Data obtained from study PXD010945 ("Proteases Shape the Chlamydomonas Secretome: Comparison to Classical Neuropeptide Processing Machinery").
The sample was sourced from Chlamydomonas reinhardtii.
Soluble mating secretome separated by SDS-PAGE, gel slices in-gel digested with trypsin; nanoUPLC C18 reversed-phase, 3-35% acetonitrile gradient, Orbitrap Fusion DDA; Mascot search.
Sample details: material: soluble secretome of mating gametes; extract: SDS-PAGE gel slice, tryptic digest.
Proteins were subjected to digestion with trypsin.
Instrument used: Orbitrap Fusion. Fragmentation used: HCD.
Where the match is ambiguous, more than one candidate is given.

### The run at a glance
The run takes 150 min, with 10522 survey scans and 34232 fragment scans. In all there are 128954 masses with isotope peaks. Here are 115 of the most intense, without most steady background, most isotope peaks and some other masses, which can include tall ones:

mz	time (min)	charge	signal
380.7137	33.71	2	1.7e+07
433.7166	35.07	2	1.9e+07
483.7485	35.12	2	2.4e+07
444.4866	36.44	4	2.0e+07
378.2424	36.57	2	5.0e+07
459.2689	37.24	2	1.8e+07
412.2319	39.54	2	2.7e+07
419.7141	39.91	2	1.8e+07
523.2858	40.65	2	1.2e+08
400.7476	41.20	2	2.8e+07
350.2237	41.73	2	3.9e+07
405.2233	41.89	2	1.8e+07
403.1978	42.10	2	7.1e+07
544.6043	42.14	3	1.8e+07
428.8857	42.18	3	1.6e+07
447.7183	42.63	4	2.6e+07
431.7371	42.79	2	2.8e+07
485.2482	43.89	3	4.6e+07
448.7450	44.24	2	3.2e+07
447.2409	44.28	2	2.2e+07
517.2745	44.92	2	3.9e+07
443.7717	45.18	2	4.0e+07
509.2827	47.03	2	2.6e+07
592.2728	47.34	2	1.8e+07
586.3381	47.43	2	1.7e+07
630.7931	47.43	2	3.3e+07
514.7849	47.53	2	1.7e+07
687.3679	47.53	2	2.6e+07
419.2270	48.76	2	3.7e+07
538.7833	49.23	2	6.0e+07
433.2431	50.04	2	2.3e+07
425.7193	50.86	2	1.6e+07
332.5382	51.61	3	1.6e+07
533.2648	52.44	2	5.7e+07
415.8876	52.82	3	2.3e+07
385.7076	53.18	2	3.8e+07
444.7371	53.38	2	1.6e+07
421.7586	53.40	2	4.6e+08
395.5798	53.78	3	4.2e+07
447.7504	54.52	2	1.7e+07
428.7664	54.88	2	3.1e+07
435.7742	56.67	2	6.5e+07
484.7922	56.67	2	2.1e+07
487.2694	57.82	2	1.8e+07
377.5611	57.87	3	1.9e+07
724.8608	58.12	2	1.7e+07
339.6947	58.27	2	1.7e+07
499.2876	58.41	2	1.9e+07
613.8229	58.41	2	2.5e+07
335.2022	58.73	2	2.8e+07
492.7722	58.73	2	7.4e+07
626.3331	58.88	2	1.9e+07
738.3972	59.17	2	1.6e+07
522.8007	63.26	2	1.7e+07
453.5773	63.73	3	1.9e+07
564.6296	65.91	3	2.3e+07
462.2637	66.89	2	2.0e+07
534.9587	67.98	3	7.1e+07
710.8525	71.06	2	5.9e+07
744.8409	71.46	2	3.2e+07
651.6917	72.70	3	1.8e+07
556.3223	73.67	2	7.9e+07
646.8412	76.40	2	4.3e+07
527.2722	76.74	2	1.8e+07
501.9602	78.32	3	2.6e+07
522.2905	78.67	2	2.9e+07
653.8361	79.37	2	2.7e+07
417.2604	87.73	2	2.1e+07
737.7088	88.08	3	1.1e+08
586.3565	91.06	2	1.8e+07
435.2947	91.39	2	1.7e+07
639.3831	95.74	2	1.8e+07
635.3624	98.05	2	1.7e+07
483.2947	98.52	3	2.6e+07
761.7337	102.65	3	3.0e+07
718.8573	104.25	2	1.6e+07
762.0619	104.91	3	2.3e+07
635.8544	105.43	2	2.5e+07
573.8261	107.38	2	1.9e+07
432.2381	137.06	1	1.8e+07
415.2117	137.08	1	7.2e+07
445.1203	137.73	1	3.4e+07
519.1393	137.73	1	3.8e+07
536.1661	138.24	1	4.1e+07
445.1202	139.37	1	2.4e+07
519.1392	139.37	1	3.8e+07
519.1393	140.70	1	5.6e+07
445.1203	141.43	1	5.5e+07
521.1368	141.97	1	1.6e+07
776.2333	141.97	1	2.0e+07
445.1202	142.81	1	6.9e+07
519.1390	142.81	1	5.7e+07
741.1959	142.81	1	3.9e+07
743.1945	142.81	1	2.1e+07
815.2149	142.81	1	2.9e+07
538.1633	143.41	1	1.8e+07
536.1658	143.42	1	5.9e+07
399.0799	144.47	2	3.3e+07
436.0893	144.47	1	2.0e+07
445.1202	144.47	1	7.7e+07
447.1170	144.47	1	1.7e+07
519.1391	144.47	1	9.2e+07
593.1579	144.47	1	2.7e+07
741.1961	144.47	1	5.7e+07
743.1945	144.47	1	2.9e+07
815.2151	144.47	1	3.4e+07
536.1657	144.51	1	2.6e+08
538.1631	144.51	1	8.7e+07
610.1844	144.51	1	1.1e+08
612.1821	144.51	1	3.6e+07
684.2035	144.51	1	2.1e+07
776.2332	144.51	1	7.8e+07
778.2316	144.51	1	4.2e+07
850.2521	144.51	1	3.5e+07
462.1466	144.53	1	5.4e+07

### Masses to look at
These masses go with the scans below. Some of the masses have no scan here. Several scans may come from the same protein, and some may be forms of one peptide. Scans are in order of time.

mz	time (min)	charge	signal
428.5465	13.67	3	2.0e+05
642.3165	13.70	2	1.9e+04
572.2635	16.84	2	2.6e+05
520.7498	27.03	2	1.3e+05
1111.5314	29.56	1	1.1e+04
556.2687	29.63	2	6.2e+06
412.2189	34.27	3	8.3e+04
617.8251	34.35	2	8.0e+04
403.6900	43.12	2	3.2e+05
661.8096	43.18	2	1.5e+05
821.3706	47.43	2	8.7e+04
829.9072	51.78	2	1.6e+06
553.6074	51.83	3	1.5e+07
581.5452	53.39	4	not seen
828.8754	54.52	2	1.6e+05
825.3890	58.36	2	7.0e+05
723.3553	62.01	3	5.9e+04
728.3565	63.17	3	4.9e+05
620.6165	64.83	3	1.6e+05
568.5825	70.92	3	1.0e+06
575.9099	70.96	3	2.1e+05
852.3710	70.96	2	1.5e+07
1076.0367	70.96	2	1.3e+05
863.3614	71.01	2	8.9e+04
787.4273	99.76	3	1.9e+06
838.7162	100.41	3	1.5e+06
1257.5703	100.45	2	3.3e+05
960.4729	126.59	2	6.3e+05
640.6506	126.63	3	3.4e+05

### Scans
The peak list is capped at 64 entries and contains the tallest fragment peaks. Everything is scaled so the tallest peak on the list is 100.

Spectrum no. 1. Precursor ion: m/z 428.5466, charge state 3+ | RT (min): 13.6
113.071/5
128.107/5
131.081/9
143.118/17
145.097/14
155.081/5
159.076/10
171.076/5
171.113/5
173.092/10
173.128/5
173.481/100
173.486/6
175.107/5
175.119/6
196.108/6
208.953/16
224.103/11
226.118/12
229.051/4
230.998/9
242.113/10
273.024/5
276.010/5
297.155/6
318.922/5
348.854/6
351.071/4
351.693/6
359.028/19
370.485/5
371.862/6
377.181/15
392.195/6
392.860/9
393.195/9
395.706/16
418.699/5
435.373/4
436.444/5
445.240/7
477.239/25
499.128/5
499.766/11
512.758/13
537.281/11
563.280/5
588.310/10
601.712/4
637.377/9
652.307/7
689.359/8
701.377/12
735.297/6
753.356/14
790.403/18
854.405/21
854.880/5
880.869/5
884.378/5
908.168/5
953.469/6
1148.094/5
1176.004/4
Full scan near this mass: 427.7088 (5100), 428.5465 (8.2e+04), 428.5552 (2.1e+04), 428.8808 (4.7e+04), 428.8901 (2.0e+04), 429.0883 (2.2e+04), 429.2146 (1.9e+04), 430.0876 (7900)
Peak identities: 131.081 (a2), 159.076 (b2), 175.119 (y1), 242.113 (b3-H2O), 377.181 (y6++), 418.699 (y7-H2O++), 445.240 (y8-CH4SO++), 477.239 (y8++), 512.758 (y9++), 537.281 (y4), 563.280 (y10++), 588.310 (y5-CH4SO), 652.307 (y5), 689.359 (y6-CH4SO), 753.356 (y6), 790.403 (y7-CH4SO), 854.405 (y7), 953.469 (y8)
Proposed peptide: ASTAVTTDM(+15.99)SKR (prob. 99%)
Protein: Ferredoxin--NADP reductase, chloroplastic (PETH, P53991)

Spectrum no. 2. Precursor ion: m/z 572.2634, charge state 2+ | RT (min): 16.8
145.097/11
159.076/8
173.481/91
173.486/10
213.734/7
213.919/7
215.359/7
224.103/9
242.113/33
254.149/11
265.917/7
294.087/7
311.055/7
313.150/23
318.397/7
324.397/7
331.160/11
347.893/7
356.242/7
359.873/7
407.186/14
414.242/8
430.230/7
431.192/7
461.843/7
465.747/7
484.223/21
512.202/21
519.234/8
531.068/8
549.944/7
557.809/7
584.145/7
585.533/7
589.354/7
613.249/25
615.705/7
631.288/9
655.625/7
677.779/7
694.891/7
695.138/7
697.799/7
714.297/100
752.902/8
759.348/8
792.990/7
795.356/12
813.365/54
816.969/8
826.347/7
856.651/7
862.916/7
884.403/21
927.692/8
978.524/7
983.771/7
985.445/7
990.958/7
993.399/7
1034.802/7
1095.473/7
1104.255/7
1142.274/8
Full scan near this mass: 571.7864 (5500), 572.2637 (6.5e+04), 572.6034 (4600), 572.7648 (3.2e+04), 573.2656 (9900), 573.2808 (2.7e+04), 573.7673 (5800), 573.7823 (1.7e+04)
Relative to scan 1, the neutral mass is about 140.11 Da lighter. The peaks in common include that scan's b2. Shifted by that mass, divided by the ion's charge: that scan's y5 to 512.202 (y4 here), y6 to 613.249 (y5 here), y7 to 714.297 (y6 here), y8 to 813.365 (y7 here), y8++ to 407.186 (y7++ here).
Peak identities: 159.076 (b2), 242.113 (b3-H2O), 313.150 (b4-H2O), 331.160 (b4), 407.186 (y7++), 430.230 (b5), 484.223 (y9-H2O++), 512.202 (y4), 613.249 (y5), 714.297 (y6), 795.356 (y7-H2O), 813.365 (y7), 884.403 (y8), 985.445 (y9)
Proposed peptide: ASTAVTTDM(+31.99)SK (prob. 90%)
Protein: Ferredoxin--NADP reductase, chloroplastic (PETH, P53991)

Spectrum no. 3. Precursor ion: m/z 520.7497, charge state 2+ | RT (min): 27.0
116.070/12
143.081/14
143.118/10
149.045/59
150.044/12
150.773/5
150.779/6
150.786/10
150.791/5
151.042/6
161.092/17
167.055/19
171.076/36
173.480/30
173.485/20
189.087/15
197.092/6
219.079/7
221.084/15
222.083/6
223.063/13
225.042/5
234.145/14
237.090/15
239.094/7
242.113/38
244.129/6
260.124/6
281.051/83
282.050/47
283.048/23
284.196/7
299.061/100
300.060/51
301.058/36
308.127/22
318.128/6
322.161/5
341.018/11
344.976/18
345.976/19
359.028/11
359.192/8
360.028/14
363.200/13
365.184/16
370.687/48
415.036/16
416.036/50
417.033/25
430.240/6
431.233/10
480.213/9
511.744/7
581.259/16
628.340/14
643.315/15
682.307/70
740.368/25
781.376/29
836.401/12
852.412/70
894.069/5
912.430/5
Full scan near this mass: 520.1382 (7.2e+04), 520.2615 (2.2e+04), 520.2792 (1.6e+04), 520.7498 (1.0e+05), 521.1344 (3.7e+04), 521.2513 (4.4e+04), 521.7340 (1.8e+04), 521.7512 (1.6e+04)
Peak identities: 161.092 (a2), 171.076 (b2-H2O), 189.087 (b2), 234.145 (y2), 242.113 (b3-H2O), 260.124 (b3), 318.128 (internal TTD), 359.192 (b4), 365.184 (y3), 480.213 (y4), 511.744 (precursor-H2O++), 581.259 (y5), 682.307 (y6), 781.376 (y7), 852.412 (y8)
Proposed peptide: STAVTTDMSK (prob. 99%)
Protein: Ferredoxin--NADP reductase, chloroplastic (PETH, P53991)

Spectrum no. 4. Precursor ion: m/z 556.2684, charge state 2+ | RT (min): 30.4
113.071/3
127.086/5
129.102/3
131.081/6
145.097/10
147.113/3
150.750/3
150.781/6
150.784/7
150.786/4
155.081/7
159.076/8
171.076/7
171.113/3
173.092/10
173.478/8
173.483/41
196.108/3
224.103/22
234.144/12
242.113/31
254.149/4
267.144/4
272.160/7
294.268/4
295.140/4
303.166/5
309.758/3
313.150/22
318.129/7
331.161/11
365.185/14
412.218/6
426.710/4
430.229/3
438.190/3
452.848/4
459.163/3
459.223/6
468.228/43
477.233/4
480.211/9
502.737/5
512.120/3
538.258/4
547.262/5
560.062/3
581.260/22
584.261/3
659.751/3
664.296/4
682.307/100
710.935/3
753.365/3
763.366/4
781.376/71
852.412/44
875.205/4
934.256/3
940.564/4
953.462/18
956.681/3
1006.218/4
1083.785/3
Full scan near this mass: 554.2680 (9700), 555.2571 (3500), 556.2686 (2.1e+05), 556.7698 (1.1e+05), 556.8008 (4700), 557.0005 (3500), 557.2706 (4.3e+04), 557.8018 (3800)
Compared with scan 2, the neutral mass is about 31.99 Da lighter. The peaks in common include that scan's b2, b4 and b5. Moved by the same mass: that scan's y4 to 480.211, y5 to 581.260, y6 to 682.307, y7 to 781.376, y8 to 852.412.
Peak identities: 129.102 (y1-H2O), 131.081 (a2), 145.097 (internal TA-CO), 147.113 (y1), 155.081 (internal TA-H2O), 159.076 (b2), 171.113 (internal AV), 173.092 (internal TA), 234.144 (y2), 242.113 (b3-H2O), 254.149 (internal TAV-H2O), 272.160 (internal TAV), 303.166 (a4), 313.150 (b4-H2O), 318.129 (internal TTD), 331.161 (b4), 365.185 (y3), 412.218 (b5-H2O), 426.710 (y8++), 430.229 (b5), 468.228 (y9-H2O++), 477.233 (y9++), 480.211 (y4), 547.262 (precursor-H2O++), 581.260 (y5), 664.296 (y6-H2O), 682.307 (y6), 763.366 (y7-H2O), 781.376 (y7), 852.412 (y8), 953.462 (y9)
Proposed peptide: ASTAVTTDMSK (prob. 99%)
Protein: Ferredoxin--NADP reductase, chloroplastic (PETH, P53991)

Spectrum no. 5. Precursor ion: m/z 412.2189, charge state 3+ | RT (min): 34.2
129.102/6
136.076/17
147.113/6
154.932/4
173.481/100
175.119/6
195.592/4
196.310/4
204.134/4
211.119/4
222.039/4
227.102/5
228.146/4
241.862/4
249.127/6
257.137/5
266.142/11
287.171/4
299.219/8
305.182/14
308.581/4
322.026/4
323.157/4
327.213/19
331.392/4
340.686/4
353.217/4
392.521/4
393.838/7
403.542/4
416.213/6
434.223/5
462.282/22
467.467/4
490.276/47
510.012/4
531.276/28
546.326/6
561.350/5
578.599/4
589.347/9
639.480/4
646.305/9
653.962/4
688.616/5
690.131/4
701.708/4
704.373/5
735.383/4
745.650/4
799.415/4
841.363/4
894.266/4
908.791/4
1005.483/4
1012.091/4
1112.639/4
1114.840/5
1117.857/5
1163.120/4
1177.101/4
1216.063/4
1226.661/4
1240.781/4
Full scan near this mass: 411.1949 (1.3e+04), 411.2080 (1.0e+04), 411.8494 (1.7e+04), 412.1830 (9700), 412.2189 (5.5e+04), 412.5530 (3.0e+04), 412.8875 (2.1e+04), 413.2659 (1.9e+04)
Peak identities: 129.102 (y1-H2O), 136.076 (immonium Y), 147.113 (y1), 204.134 (y2), 211.119 (b2-NH3), 227.102 (internal PE), 228.146 (b2), 257.137 (y5-H2O++), 266.142 (y5++), 287.171 (y3-H2O), 299.219 (a3), 305.182 (y3), 327.213 (b3), 416.213 (y4-H2O), 434.223 (y4), 462.282 (a4), 490.276 (b4), 531.276 (y5), 561.350 (a5), 589.347 (b5), 646.305 (y6), 704.373 (b6)
Proposed peptide: RAVYVDPETGK (prob. 99%)
Protein: Ferredoxin--NADP reductase, chloroplastic (PETH, P53991)

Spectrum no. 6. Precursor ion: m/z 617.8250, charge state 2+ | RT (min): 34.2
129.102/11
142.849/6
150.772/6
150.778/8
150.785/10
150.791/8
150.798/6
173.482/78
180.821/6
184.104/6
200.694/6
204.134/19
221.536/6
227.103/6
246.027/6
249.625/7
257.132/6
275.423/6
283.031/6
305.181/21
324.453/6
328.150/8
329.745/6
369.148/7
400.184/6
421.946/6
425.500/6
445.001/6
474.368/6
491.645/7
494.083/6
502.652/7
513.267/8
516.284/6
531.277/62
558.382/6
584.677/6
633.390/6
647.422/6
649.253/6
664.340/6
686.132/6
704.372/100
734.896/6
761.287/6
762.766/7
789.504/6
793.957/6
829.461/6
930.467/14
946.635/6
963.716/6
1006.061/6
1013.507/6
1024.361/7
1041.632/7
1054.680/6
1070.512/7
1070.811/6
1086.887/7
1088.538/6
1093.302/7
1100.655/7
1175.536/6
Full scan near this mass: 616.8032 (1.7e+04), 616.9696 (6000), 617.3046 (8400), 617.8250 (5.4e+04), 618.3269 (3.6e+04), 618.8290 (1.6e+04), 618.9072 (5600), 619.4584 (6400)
Same neutral mass as scan 5, in a different charge state and at about the same time. Recurring here: scan 5's b6, y2, y3 and y5.
Peak identities: 129.102 (y1-H2O), 204.134 (y2), 305.181 (y3), 328.150 (internal PET), 513.267 (y5-H2O), 531.277 (y5), 704.372 (b6), 930.467 (b8), 1013.507 (b9-H2O), 1088.538 (b10)
Proposed peptide: RAVYVDPETGK (prob. 90%)
Protein: Ferredoxin--NADP reductase, chloroplastic (PETH, P53991)

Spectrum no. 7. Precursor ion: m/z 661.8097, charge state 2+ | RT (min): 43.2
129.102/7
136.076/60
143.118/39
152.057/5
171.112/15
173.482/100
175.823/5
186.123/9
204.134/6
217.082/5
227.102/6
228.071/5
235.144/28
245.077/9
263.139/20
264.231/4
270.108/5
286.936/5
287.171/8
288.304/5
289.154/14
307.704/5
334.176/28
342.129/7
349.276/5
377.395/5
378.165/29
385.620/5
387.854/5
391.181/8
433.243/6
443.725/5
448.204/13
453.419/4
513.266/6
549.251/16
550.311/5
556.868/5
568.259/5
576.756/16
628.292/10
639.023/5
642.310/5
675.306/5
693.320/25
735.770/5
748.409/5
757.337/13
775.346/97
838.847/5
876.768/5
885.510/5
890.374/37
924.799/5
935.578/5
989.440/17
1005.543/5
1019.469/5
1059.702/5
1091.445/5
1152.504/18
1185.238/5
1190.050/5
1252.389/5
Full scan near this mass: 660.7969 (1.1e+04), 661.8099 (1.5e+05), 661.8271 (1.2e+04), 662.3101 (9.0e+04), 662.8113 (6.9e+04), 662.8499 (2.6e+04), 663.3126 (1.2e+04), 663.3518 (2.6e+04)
Peak identities: 136.076 (immonium Y), 143.118 (a2), 171.112 (b2), 186.123 (internal GK), 227.102 (internal PE), 235.144 (internal VY-CO), 245.077 (y2-H2O), 263.139 (internal VY), 287.171 (internal TGK), 334.176 (b3), 342.129 (internal DPE), 378.165 (internal YVD), 391.181 (y3), 433.243 (b4), 448.204 (y4), 513.266 (internal PETGK), 549.251 (y5), 576.756 (y10++), 642.310 (internal PETGKE), 757.337 (y7-H2O), 775.346 (y7), 890.374 (y8), 989.440 (y9), 1152.504 (y10)
Proposed peptide: AVYVDPETGKED (prob. 99%)
Protein: Ferredoxin--NADP reductase, chloroplastic (PETH, P53991)

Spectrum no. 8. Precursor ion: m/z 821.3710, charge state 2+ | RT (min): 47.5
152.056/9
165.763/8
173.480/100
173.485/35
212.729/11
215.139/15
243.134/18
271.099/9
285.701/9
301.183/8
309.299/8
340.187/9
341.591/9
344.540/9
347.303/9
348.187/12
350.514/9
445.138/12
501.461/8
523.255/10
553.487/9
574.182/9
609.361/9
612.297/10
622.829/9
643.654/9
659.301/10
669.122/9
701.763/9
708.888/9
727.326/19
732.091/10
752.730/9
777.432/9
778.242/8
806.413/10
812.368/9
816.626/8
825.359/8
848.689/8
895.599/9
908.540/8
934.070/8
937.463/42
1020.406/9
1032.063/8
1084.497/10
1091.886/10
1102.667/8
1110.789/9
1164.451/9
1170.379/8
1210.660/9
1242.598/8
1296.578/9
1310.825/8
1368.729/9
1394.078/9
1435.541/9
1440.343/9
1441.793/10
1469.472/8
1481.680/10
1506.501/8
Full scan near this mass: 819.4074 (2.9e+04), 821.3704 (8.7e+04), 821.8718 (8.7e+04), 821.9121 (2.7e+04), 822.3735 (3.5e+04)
Peak identities: 215.139 (a2), 243.134 (b2), 348.187 (y3), 612.297 (y5), 727.326 (y6), 812.368 (precursor-H2O++), 937.463 (y8), 1084.497 (y9)
Proposed peptide: LEEGEM(+15.99)PLN(+0.98)TYSNK (prob. 80%)
Protein: Ferredoxin--NADP reductase, chloroplastic (PETH, P53991), if the peptide is right

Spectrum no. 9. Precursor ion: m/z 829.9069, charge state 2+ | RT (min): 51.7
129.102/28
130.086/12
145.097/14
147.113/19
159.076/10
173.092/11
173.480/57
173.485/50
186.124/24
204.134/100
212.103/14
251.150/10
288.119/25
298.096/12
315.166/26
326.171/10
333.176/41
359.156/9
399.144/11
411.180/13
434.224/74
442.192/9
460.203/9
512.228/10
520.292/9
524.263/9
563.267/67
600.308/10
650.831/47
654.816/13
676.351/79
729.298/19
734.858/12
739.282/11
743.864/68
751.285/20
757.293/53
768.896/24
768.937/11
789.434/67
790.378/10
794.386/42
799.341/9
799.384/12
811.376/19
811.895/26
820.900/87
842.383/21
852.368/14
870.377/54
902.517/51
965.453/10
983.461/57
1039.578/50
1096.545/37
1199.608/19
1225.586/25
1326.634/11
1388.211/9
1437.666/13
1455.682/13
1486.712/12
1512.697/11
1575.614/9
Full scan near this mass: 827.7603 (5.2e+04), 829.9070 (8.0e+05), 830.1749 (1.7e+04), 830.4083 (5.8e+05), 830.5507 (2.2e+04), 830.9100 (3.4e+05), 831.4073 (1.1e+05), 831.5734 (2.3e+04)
Peak identities: 129.102 (y1-H2O), 130.086 (y1-NH3), 145.097 (a2), 147.113 (y1), 159.076 (internal TG), 173.092 (b2), 186.124 (y2-H2O), 204.134 (y2), 212.103 (b3-H2O), 251.150 (internal HI), 288.119 (internal TGE), 298.096 (internal C(+57.02)H), 315.166 (y3-H2O), 333.176 (y3), 359.156 (b4), 399.144 (internal TC(+57.02)H), 411.180 (internal C(+57.02)HI), 434.224 (y4), 442.192 (b5-H2O), 460.203 (b5), 512.228 (internal TC(+57.02)HI), 520.292 (y9++), 524.263 (internal C(+57.02)HII), 563.267 (y5), 600.308 (y10++), 650.831 (y11++), 654.816 (b12-H2O++), 676.351 (y6), 729.298 (a7), 734.858 (y13-H2O++), 739.282 (b7-H2O), 743.864 (y13++), 757.293 (b7), 789.434 (y7), 794.386 (y14++), 820.900 (precursor-H2O++), 842.383 (a8), 852.368 (b8-H2O), 870.377 (b8), 902.517 (y8), 965.453 (b9-H2O), 983.461 (b9), 1039.578 (y9), 1096.545 (b10), 1199.608 (y10), 1225.586 (b11), 1326.634 (b12), 1437.666 (b13-H2O), 1455.682 (b13), 1486.712 (y13), 1512.697 (b14)
Proposed peptide: ATGETC(+57.02)HIIIETEGK (prob. 99%)
Protein: Ferredoxin--NADP reductase, chloroplastic (PETH, P53991)

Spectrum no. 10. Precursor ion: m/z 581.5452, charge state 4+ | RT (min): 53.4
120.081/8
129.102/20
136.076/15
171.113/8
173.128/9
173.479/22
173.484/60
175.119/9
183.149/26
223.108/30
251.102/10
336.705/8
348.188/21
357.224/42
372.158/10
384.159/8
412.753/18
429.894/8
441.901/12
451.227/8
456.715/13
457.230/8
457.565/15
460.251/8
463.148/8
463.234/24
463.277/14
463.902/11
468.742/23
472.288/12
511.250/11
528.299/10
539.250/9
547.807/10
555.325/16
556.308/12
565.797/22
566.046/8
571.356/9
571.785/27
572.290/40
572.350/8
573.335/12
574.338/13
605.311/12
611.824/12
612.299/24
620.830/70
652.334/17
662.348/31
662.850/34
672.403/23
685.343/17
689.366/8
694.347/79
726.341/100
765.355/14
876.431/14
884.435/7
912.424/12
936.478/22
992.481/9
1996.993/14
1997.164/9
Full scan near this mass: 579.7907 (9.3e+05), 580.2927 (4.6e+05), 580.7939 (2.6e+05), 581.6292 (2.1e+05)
Peak identities: 129.102 (y1-H2O), 136.076 (immonium Y), 223.108 (internal YS-CO), 251.102 (internal YS), 348.188 (y3), 357.224 (b3), 463.148 (internal EGEM(+15.99)), 463.234 (b12+++), 463.277 (b8++), 468.742 (y8++), 511.250 (y4), 555.325 (b5), 556.308 (b10++), 611.824 (b11-H2O++), 612.299 (y5), 620.830 (b11++), 685.343 (b12-H2O++), 694.347 (b12++), 726.341 (y6), 936.478 (y8)
Proposed peptide: RTVPTKLEEGEM(+15.99)PLNTYSNK (prob. 99%)
Protein: Ferredoxin--NADP reductase, chloroplastic (PETH, P53991)

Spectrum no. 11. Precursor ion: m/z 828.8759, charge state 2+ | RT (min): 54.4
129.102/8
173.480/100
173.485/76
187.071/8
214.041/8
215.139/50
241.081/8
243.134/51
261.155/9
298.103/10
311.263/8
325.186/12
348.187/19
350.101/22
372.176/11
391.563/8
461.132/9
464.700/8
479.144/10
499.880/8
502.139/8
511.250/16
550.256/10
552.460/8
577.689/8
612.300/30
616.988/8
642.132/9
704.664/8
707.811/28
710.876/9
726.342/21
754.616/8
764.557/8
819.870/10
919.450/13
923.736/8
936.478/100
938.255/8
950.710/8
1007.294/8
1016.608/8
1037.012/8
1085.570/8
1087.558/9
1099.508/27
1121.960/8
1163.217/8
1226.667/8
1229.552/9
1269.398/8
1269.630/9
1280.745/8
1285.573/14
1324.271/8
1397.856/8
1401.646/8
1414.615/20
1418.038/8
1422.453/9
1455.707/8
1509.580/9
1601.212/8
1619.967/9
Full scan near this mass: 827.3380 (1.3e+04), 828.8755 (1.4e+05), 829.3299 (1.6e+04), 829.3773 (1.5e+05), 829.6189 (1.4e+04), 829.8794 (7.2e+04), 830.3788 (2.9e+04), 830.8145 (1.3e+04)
Relative to scan 10, the neutral mass is about 666.41 Da lighter. Shared peaks include scan 10's y3, y4, y5, y6 and y8.
Peak identities: 129.102 (y1-H2O), 187.071 (internal EG), 215.139 (a2), 243.134 (b2), 261.155 (y2), 325.186 (internal PLN), 348.187 (y3), 350.101 (internal GEM(+31.99)), 372.176 (b3), 479.144 (internal EGEM(+31.99)), 511.250 (y4), 550.256 (y9++), 612.300 (y5), 707.811 (y12++), 726.342 (y6), 819.870 (precursor-H2O++), 919.450 (y8-NH3), 936.478 (y8), 1099.508 (y9), 1285.573 (y11), 1414.615 (y12)
Proposed peptide: LEEGEM(+31.99)PLNTYSNK (prob. 90%)
Protein: Ferredoxin--NADP reductase, chloroplastic (PETH, P53991)

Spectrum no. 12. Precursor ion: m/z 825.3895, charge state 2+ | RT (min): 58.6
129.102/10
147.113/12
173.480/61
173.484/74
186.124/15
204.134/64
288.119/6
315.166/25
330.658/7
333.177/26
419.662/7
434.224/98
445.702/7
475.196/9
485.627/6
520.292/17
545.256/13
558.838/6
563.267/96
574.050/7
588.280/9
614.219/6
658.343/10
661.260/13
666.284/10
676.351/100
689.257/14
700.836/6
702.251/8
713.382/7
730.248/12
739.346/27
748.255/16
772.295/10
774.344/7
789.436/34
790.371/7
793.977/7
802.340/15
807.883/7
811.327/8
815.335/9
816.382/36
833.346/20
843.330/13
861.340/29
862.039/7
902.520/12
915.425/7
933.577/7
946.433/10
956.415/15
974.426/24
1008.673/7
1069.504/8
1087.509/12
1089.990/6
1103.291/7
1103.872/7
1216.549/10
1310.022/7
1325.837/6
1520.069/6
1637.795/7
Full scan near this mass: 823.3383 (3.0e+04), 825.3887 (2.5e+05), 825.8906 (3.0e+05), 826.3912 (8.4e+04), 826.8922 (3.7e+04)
Compared with scan 9, the neutral mass is about 9.03 Da lighter. Shared peaks include that scan's y2, y3, y4, y5, y6, y7, y8 and y9++. Shifted by that mass: that scan's b7 to 748.255, b8 to 861.340, b9 to 974.426, b10 to 1087.509, b11 to 1216.549.
Peak identities: 129.102 (y1-H2O), 147.113 (y1), 186.124 (y2-H2O), 204.134 (y2), 288.119 (internal TGE), 315.166 (y3-H2O), 333.177 (y3), 434.224 (y4), 520.292 (y9++), 545.256 (y5-H2O), 563.267 (y5), 658.343 (y6-H2O), 676.351 (y6), 730.248 (b7-H2O), 739.346 (y13++), 748.255 (b7), 789.436 (y7), 816.382 (precursor-H2O++), 833.346 (a8), 843.330 (b8-H2O), 861.340 (b8), 902.520 (y8), 946.433 (a9), 956.415 (b9-H2O), 974.426 (b9), 1069.504 (b10-H2O), 1087.509 (b10), 1216.549 (b11)
Proposed peptide: ATGETC(+47.98)HIIIETEGK (prob. 85%)
Protein: Ferredoxin--NADP reductase, chloroplastic (PETH, P53991)

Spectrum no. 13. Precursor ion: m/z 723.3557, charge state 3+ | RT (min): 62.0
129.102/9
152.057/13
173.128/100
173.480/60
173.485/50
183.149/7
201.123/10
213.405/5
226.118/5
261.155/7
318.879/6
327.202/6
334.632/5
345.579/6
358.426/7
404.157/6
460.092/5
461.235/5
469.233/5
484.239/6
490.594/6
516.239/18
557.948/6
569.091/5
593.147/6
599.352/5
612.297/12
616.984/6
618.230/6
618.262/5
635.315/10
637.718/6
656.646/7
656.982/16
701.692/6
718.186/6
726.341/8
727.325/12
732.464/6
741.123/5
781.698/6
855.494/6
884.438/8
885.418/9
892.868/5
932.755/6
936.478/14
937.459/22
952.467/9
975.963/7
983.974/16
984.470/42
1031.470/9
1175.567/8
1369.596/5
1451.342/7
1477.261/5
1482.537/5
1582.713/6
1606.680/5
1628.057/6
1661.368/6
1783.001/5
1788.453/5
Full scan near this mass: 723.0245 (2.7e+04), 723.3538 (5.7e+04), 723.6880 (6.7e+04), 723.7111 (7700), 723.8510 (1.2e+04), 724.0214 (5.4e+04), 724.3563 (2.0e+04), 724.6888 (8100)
Peak identities: 129.102 (y1-H2O), 173.128 (a2), 201.123 (b2), 261.155 (y2), 327.202 (internal PTK), 469.233 (y8++), 612.297 (y5), 656.646 (y17+++), 656.982 (y17+++ iso1), 727.325 (y6), 885.418 (y15++), 937.459 (y8), 952.467 (y17-CH4SO++), 975.963 (y17-NH3++), 984.470 (y17++)
Proposed peptide: TVPTKLEEGEM(+15.99)PLN(+0.98)TYSNK (prob. 60%)
Protein: Ferredoxin--NADP reductase, chloroplastic (PETH, P53991), if the peptide is right

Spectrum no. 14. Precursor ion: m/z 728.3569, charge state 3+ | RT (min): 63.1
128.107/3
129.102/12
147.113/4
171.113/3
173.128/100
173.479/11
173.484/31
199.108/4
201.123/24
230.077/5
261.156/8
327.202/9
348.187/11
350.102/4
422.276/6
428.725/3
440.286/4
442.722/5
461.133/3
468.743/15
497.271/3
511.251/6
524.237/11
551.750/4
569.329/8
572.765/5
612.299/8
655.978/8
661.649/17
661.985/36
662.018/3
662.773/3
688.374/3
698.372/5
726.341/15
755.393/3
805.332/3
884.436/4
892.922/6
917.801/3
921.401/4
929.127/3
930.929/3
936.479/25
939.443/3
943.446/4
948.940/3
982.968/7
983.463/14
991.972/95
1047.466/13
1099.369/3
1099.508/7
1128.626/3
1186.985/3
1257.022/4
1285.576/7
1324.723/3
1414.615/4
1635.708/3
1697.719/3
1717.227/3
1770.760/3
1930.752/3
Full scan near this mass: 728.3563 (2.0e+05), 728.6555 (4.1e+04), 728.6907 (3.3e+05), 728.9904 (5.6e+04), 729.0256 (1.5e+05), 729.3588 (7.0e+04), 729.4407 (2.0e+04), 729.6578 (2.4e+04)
Compared with scan 11, this peptide measures about 526.31 Da heavier. Recurring here: that scan's y3, y4, y5, y6, y8, y9, y11 and y12.
Peak identities: 129.102 (y1-H2O), 147.113 (y1), 171.113 (internal PT-CO), 173.128 (a2), 199.108 (internal PT), 201.123 (b2), 261.156 (y2), 327.202 (internal PTK), 348.187 (y3), 350.102 (internal GEM(+31.99)), 440.286 (internal PTKL), 468.743 (y8++), 511.251 (y4), 569.329 (internal PTKLE), 612.299 (y5), 661.649 (y17+++), 661.985 (y17+++ iso1), 698.372 (internal PTKLEE), 726.341 (y6), 892.922 (y15++), 936.479 (y8), 943.446 (y16++), 982.968 (y17-H2O++), 983.463 (y17-NH3++), 991.972 (y17++), 1099.508 (y9), 1285.576 (y11), 1414.615 (y12)
Proposed peptide: TVPTKLEEGEM(+31.99)PLNTYSNK (prob. 90%)
Protein: Ferredoxin--NADP reductase, chloroplastic (PETH, P53991)

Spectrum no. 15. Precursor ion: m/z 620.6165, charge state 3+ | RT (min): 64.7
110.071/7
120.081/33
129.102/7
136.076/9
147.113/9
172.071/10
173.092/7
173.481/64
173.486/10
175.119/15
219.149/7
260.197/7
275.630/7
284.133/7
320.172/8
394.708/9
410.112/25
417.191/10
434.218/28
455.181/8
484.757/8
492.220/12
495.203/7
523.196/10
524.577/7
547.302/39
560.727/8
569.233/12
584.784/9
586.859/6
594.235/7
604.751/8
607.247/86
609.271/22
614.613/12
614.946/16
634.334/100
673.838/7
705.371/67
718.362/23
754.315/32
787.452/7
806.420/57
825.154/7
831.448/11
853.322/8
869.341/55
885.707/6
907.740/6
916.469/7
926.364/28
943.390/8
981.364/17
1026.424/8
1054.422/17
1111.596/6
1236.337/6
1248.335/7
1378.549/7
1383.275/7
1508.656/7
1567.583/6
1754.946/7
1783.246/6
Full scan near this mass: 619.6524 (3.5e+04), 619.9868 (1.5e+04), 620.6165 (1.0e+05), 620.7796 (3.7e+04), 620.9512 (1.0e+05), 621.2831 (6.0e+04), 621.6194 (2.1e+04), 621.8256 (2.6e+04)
Peak identities: 120.081 (immonium F), 136.076 (immonium Y), 173.092 (internal TA), 175.119 (y1), 320.172 (b2), 394.708 (y7-H2O++), 417.191 (y3-NH3), 434.218 (y3), 492.220 (b4), 547.302 (y4), 569.233 (b10-H2O++), 604.751 (b11-H2O++), 607.247 (b5), 614.613 (precursor-H2O+++), 614.946 (precursor-NH3+++), 634.334 (y5), 705.371 (y6), 754.315 (b6), 806.420 (y7), 869.341 (b7), 916.469 (y8-H2O), 926.364 (b8), 1026.424 (a9), 1054.422 (b9)
Proposed peptide: RYGDDFDGQTASLC(+57.02)VR (prob. 99%)
Protein: a variant or close relative of Ferredoxin--NADP reductase, chloroplastic (PETH, P53991)

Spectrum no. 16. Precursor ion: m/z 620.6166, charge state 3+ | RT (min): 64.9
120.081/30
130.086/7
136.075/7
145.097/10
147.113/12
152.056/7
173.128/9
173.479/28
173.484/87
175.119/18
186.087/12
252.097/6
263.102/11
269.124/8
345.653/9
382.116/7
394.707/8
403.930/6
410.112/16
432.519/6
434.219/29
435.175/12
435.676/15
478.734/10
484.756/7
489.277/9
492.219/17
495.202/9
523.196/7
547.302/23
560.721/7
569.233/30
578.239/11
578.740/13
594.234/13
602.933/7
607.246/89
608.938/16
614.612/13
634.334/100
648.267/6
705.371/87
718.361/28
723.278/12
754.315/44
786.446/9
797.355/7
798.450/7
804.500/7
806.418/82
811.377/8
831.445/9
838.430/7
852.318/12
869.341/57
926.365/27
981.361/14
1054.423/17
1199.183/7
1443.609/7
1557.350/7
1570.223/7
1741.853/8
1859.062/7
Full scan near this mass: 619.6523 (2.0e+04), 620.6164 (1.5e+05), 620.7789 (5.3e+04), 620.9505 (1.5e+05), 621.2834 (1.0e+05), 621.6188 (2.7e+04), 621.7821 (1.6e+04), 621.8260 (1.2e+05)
The same precursor as scan 15 and at about the same time. The peaks in common include scan 15's b8, b9, y1, y3, y4, y5, y6 and y7.
Peak identities: 120.081 (immonium F), 136.075 (immonium Y), 175.119 (y1), 186.087 (internal GQ), 263.102 (internal DF), 394.707 (y7-H2O++), 434.219 (y3), 435.175 (b7++), 492.219 (b4), 547.302 (y4), 569.233 (b10-H2O++), 578.239 (b10++), 578.740 (b10++ iso1), 607.246 (b5), 614.612 (precursor-H2O+++), 634.334 (y5), 648.267 (b12-H2O++), 705.371 (y6), 754.315 (b6), 806.418 (y7), 852.318 (b7-NH3), 869.341 (b7), 926.365 (b8), 1054.423 (b9)
Proposed peptide: RYGDDFDGQTASLC(+57.02)VR (prob. 99%)
Protein: a variant or close relative of Ferredoxin--NADP reductase, chloroplastic (PETH, P53991)

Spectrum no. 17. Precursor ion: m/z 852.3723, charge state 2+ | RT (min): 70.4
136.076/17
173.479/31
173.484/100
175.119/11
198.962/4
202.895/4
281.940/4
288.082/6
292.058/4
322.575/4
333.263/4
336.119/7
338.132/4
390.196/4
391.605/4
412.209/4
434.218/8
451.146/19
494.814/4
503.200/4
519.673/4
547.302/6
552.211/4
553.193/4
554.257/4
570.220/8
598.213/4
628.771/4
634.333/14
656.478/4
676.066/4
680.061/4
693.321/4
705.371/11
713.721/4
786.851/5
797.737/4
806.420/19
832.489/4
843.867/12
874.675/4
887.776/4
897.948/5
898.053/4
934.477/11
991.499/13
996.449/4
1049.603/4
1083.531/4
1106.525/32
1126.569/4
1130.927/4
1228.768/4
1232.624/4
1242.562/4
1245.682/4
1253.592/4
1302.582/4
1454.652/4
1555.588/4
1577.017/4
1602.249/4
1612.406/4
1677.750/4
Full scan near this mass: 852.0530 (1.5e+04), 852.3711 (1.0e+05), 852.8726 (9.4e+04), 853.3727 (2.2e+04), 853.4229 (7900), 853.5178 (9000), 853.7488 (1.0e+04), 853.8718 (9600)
Compared with scan 15, this peptide measures about 156.10 Da lighter. Recurring here: that scan's y1, y3, y4, y5, y6 and y7. Moved by the same mass: that scan's b4 to 336.119 (b3 here), b5 to 451.146 (b4 here), b6 to 598.213 (b5 here).
Peak identities: 136.076 (immonium Y), 175.119 (y1), 288.082 (internal GDD), 336.119 (b3), 434.218 (y3), 451.146 (b4), 547.302 (y4), 570.220 (a5), 598.213 (b5), 634.333 (y5), 705.371 (y6), 806.420 (y7), 934.477 (y8), 991.499 (y9), 1106.525 (y10), 1253.592 (y11)
Proposed peptide: YGDDFDGQTASLC(+57.02)VR (prob. 99%)
Protein: a variant or close relative of Ferredoxin--NADP reductase, chloroplastic (PETH, P53991)

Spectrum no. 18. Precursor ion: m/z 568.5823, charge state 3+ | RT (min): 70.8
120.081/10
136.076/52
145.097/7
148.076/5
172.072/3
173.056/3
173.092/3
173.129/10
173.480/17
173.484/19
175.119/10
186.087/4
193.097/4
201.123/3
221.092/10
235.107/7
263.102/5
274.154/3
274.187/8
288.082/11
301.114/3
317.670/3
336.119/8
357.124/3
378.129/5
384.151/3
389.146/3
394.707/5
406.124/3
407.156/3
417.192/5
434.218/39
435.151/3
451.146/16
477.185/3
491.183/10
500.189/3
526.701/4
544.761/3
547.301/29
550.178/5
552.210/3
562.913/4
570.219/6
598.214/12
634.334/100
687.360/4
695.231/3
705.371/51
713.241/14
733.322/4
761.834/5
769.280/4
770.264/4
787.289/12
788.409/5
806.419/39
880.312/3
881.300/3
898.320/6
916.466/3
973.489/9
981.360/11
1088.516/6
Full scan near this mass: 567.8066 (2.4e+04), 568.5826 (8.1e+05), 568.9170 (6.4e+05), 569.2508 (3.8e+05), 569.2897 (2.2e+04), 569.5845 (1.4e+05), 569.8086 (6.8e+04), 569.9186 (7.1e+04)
Same neutral mass as scan 17, in a different charge state and at about the same time. Shared peaks include that scan's b4, b5, y1, y3, y4, y5, y6 and y7.
Peak identities: 120.081 (immonium F), 136.076 (immonium Y), 145.097 (internal TA-CO), 173.056 (internal GD), 173.092 (internal TA), 173.129 (internal SL-CO), 175.119 (y1), 186.087 (internal GQ), 193.097 (a2), 201.123 (internal SL), 221.092 (b2), 235.107 (internal DF-CO), 263.102 (internal DF), 274.154 (y4++), 274.187 (y2), 288.082 (internal GDD), 301.114 (internal DGQ), 317.670 (y5++), 336.119 (b3), 378.129 (internal DDF), 394.707 (y7-H2O++), 417.192 (y3-NH3), 434.218 (y3), 435.151 (internal GDDF), 451.146 (b4), 544.761 (y10-H2O++), 547.301 (y4), 562.913 (precursor-NH3+++), 570.219 (a5), 598.214 (b5), 634.334 (y5), 687.360 (y6-H2O), 695.231 (b6-H2O), 705.371 (y6), 713.241 (b6), 733.322 (y13-H2O++), 761.834 (y14-H2O++), 770.264 (b7), 788.409 (y7-H2O), 806.419 (y7), 880.312 (b8-H2O), 881.300 (b8-NH3), 898.320 (b8), 916.466 (y8-H2O), 973.489 (y9-H2O), 981.360 (b9-H2O), 1088.516 (y10-H2O)
Proposed peptide: YGDDFDGQTASLC(+57.02)VR (prob. 99%)
Protein: a variant or close relative of Ferredoxin--NADP reductase, chloroplastic (PETH, P53991)

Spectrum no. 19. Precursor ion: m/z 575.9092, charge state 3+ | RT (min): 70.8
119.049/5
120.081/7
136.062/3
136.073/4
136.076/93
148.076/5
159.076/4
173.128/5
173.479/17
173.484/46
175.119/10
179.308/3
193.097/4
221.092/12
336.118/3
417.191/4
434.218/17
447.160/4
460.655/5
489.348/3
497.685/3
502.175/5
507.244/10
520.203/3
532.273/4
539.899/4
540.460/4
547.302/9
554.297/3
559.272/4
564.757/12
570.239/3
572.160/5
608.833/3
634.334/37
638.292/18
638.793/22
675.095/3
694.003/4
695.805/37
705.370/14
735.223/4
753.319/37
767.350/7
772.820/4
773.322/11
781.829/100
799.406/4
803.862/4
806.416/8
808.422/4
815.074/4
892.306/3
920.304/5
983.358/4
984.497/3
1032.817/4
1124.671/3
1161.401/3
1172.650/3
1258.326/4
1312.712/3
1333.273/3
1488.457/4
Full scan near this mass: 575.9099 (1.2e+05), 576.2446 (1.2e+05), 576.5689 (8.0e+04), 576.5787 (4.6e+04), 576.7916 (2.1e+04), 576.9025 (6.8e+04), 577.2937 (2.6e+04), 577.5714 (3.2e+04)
Against scan 17, this peptide measures about 21.98 Da heavier. Recurring here: scan 17's b3, y1, y3, y4, y5, y6 and y7.
Peak identities: 120.081 (immonium F), 136.076 (immonium Y), 159.076 (internal AS), 175.119 (y1), 193.097 (a2), 221.092 (b2), 336.118 (b3), 417.191 (y3-NH3), 434.218 (y3), 547.302 (y4), 564.757 (y10++), 570.239 (precursor-NH3+++), 634.334 (y5), 638.292 (y11++), 638.793 (y11++ iso1), 695.805 (y12++), 705.370 (y6), 735.223 (b6), 753.319 (y13++), 772.820 (y14-H2O++), 773.322 (y14-NH3++), 781.829 (y14++), 806.416 (y7), 892.306 (a8), 920.304 (b8), 1161.401 (b11-H2O)
Proposed peptide: YGDDFDGQTASLC(+57.02)VR and a sodium ion in place of a proton (+21.982 Da), position not fixed by the fragments (prob. 90%)
Protein: a variant or close relative of Ferredoxin--NADP reductase, chloroplastic (PETH, P53991)

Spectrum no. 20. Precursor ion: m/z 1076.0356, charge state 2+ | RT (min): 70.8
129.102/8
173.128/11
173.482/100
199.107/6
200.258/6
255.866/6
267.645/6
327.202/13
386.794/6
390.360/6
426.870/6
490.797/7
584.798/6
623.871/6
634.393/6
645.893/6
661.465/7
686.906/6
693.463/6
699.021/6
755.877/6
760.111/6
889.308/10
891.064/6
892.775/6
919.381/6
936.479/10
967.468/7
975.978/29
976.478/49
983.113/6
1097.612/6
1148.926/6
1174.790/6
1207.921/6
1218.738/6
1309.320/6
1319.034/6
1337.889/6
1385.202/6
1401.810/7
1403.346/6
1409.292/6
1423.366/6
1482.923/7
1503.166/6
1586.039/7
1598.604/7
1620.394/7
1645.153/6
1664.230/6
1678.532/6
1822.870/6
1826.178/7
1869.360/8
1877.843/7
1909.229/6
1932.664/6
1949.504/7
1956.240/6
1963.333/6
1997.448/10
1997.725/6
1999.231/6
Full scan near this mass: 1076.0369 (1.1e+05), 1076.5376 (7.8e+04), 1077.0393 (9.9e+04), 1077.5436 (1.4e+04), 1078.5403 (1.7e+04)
Peak identities: 129.102 (y1-H2O), 173.128 (a2), 936.479 (y8), 967.468 (y17-NH3++), 975.978 (y17++), 976.478 (y17++ iso1)
Proposed peptide: TVPTKLEEGEMPLNTYSNK (prob. 60%)
Protein: Ferredoxin--NADP reductase, chloroplastic (PETH, P53991), if the peptide is right

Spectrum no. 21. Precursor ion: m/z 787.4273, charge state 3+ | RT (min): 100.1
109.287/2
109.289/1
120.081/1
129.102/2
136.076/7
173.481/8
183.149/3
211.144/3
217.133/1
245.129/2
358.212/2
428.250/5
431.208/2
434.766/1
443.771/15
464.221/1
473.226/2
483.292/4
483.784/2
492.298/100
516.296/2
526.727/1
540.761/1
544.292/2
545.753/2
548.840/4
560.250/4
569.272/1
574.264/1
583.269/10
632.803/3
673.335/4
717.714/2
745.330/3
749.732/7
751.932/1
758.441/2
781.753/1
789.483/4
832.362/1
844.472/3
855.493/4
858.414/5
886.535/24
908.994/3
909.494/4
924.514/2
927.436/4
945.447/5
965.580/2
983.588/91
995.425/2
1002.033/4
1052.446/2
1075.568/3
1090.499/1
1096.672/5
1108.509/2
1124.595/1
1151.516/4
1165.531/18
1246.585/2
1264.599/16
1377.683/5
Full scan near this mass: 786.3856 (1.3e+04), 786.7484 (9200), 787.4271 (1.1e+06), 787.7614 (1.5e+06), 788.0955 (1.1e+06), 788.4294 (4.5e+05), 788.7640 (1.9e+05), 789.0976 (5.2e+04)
Peak identities: 120.081 (immonium F), 129.102 (y1-H2O), 136.076 (immonium Y), 183.149 (a2), 211.144 (b2), 217.133 (internal PF-CO), 245.129 (internal PF), 358.212 (b3), 431.208 (internal PFW), 434.766 (y8-H2O++), 443.771 (y8++), 483.292 (y9-H2O++), 483.784 (y9-NH3++), 492.298 (y9++), 516.296 (a4), 544.292 (b4), 548.840 (y10++), 560.250 (internal PFWE), 673.335 (b5), 745.330 (internal PFWEGQ), 749.732 (y20+++), 751.932 (y14++), 781.753 (precursor-NH3+++), 789.483 (y7), 844.472 (y16++), 858.414 (b7), 886.535 (y8), 908.994 (y17++), 909.494 (y17++ iso1), 927.436 (b8-H2O), 945.447 (b8), 965.580 (y9-H2O), 983.588 (y9), 1002.033 (y18++), 1075.568 (y19++), 1090.499 (b9-H2O), 1096.672 (y10), 1108.509 (b9), 1165.531 (b10), 1246.585 (b11-H2O), 1264.599 (b11), 1377.683 (b12)
Proposed peptide: IPFWEGQSYGVIPPGTK(+42.05)INSK (prob. 65%); else PIFWEGQSYGVIPPGTK(+42.05)INSK (prob. 15%)
Two adjacent residues could be the other way round.
Protein: Ferredoxin--NADP reductase, chloroplastic (PETH, P53991), if the peptide is right

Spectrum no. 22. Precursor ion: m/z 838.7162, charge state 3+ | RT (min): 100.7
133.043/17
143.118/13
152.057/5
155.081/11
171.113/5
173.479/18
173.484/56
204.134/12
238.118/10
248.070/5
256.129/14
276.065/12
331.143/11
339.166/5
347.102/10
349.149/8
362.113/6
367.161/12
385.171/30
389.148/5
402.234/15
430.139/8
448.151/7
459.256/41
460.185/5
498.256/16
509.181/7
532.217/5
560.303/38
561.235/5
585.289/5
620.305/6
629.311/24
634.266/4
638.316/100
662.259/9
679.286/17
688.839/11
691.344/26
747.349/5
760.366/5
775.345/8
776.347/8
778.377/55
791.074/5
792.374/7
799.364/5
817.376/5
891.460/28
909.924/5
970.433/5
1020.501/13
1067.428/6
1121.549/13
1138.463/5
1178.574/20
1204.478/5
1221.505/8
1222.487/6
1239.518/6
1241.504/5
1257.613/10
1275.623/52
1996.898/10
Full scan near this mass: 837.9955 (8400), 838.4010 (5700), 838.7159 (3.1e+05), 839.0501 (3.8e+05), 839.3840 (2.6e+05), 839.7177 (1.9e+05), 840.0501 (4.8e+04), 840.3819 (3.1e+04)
Peak identities: 133.043 (immonium C(cam)), 143.118 (a2), 155.081 (internal PG), 171.113 (b2), 204.134 (y2), 238.118 (internal TPG-H2O), 248.070 (internal C(+57.02)S), 256.129 (internal TPG), 276.065 (internal C(+57.02)D), 331.143 (b3), 347.102 (internal C(+57.02)DA), 349.149 (internal SNF), 362.113 (internal C(+57.02)SN), 385.171 (internal DATP), 389.148 (internal LC(+57.02)D), 402.234 (y4), 448.151 (internal C(+57.02)DAT), 459.256 (y5), 460.185 (internal LC(+57.02)DA), 498.256 (internal PGTEI), 509.181 (internal C(+57.02)SNF), 532.217 (b5), 560.303 (y6), 585.289 (internal PGTEIS), 629.311 (y13-H2O++), 638.316 (y13++), 662.259 (b6-NH3), 679.286 (b6), 688.839 (y14++), 691.344 (y7), 760.366 (y8-H2O), 775.345 (b7-NH3), 778.377 (y8), 792.374 (b7), 891.460 (y9), 1020.501 (y10), 1067.428 (b9), 1121.549 (y11), 1138.463 (b10), 1178.574 (y12), 1221.505 (b11-H2O), 1222.487 (b11-NH3), 1239.518 (b11), 1257.613 (y13-H2O), 1275.623 (y13)
Proposed peptide: GLC(+57.02)SNFLC(+57.02)DATPGTEISMTGPTGK (prob. 99%)
Protein: Ferredoxin--NADP reductase, chloroplastic (PETH, P53991)

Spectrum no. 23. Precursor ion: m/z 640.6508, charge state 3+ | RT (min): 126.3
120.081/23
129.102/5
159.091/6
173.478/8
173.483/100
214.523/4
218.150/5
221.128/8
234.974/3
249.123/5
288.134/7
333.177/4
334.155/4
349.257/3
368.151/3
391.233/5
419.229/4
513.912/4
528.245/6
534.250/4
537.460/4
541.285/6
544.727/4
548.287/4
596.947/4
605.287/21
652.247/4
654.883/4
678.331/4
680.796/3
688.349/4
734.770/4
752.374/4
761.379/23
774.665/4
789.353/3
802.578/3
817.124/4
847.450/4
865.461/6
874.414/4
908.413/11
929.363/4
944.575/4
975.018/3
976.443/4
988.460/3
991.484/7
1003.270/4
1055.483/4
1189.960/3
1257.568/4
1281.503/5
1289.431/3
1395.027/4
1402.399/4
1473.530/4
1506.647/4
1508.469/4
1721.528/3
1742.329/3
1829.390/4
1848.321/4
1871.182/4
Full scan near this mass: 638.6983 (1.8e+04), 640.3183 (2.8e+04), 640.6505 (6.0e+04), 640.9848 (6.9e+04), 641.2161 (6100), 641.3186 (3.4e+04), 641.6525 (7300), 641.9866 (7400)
Peak identities: 120.081 (immonium F), 129.102 (y1-H2O), 159.091 (immonium W), 218.150 (y2), 221.128 (a2), 249.123 (b2), 288.134 (b3-H2O), 333.177 (y3), 391.233 (a4), 419.229 (b4), 528.245 (y10++), 534.250 (y5), 548.287 (b5-H2O), 605.287 (y6), 752.374 (b6), 761.379 (y8), 847.450 (b7-H2O), 865.461 (b7), 908.413 (y9), 991.484 (y10-CH4SO), 1055.483 (y10)
Proposed peptide: FTGLFWLFM(+15.99)GVANSDAK (prob. 99%)
Protein: a variant or close relative of Ferredoxin--NADP reductase, chloroplastic (PETH, P53991)

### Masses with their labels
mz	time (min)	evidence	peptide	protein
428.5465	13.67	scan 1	ASTAVTTDM(+15.99)SKR	PETH
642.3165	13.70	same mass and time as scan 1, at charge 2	ASTAVTTDM(+15.99)SKR	PETH
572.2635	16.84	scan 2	ASTAVTTDM(+31.99)SK	PETH
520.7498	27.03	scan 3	STAVTTDMSK	PETH
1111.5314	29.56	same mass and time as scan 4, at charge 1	ASTAVTTDMSK	PETH
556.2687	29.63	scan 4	ASTAVTTDMSK	PETH
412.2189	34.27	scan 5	RAVYVDPETGK	PETH
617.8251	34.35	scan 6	RAVYVDPETGK	PETH
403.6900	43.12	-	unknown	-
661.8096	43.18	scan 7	AVYVDPETGKED	PETH
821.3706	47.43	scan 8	LEEGEM(+15.99)PLN(+0.98)TYSNK (uncertain)	PETH, if the peptide is right
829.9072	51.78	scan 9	ATGETC(+57.02)HIIIETEGK	PETH
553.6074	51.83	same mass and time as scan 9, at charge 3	ATGETC(+57.02)HIIIETEGK	PETH
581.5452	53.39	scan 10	RTVPTKLEEGEM(+15.99)PLNTYSNK	PETH
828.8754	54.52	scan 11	LEEGEM(+31.99)PLNTYSNK	PETH
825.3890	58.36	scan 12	ATGETC(+47.98)HIIIETEGK	PETH
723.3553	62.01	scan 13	TVPTKLEEGEM(+15.99)PLN(+0.98)TYSNK (uncertain)	PETH, if the peptide is right
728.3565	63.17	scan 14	TVPTKLEEGEM(+31.99)PLNTYSNK	PETH
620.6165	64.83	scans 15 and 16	RYGDDFDGQTASLC(+57.02)VR	a variant or close relative of PETH
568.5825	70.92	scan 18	YGDDFDGQTASLC(+57.02)VR	a variant or close relative of PETH
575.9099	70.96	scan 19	YGDDFDGQTASLC(+57.02)VR plus a sodium ion in place of a proton (+21.982 Da), site not determined	a variant or close relative of PETH
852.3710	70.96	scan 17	YGDDFDGQTASLC(+57.02)VR	a variant or close relative of PETH
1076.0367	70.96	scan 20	TVPTKLEEGEMPLNTYSNK (uncertain)	PETH, if the peptide is right
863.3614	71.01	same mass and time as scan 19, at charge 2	YGDDFDGQTASLC(+57.02)VR + a sodium ion in place of a proton (+21.982 Da) (site open)	a variant or close relative of PETH
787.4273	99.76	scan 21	IPFWEGQSYGVIPPGTK(+42.05)INSK (uncertain)	PETH, if the peptide is right
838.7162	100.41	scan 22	GLC(+57.02)SNFLC(+57.02)DATPGTEISMTGPTGK	PETH
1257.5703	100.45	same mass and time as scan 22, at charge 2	GLC(+57.02)SNFLC(+57.02)DATPGTEISMTGPTGK	PETH
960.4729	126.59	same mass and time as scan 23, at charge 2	FTGLFWLFM(+15.99)GVANSDAK	a variant or close relative of PETH
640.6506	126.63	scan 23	FTGLFWLFM(+15.99)GVANSDAK	a variant or close relative of PETH

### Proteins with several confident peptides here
- Scans 1, 2, 3, 4, 5, 6, 7, 9, 10, 11, 12, 14, 15, 16, 17, 18, 19, 22 and 23: 13 peptides of Ferredoxin--NADP reductase, chloroplastic (PETH, P53991) or of its close relatives. Scans 8, 13, 20 and 21 may belong here too.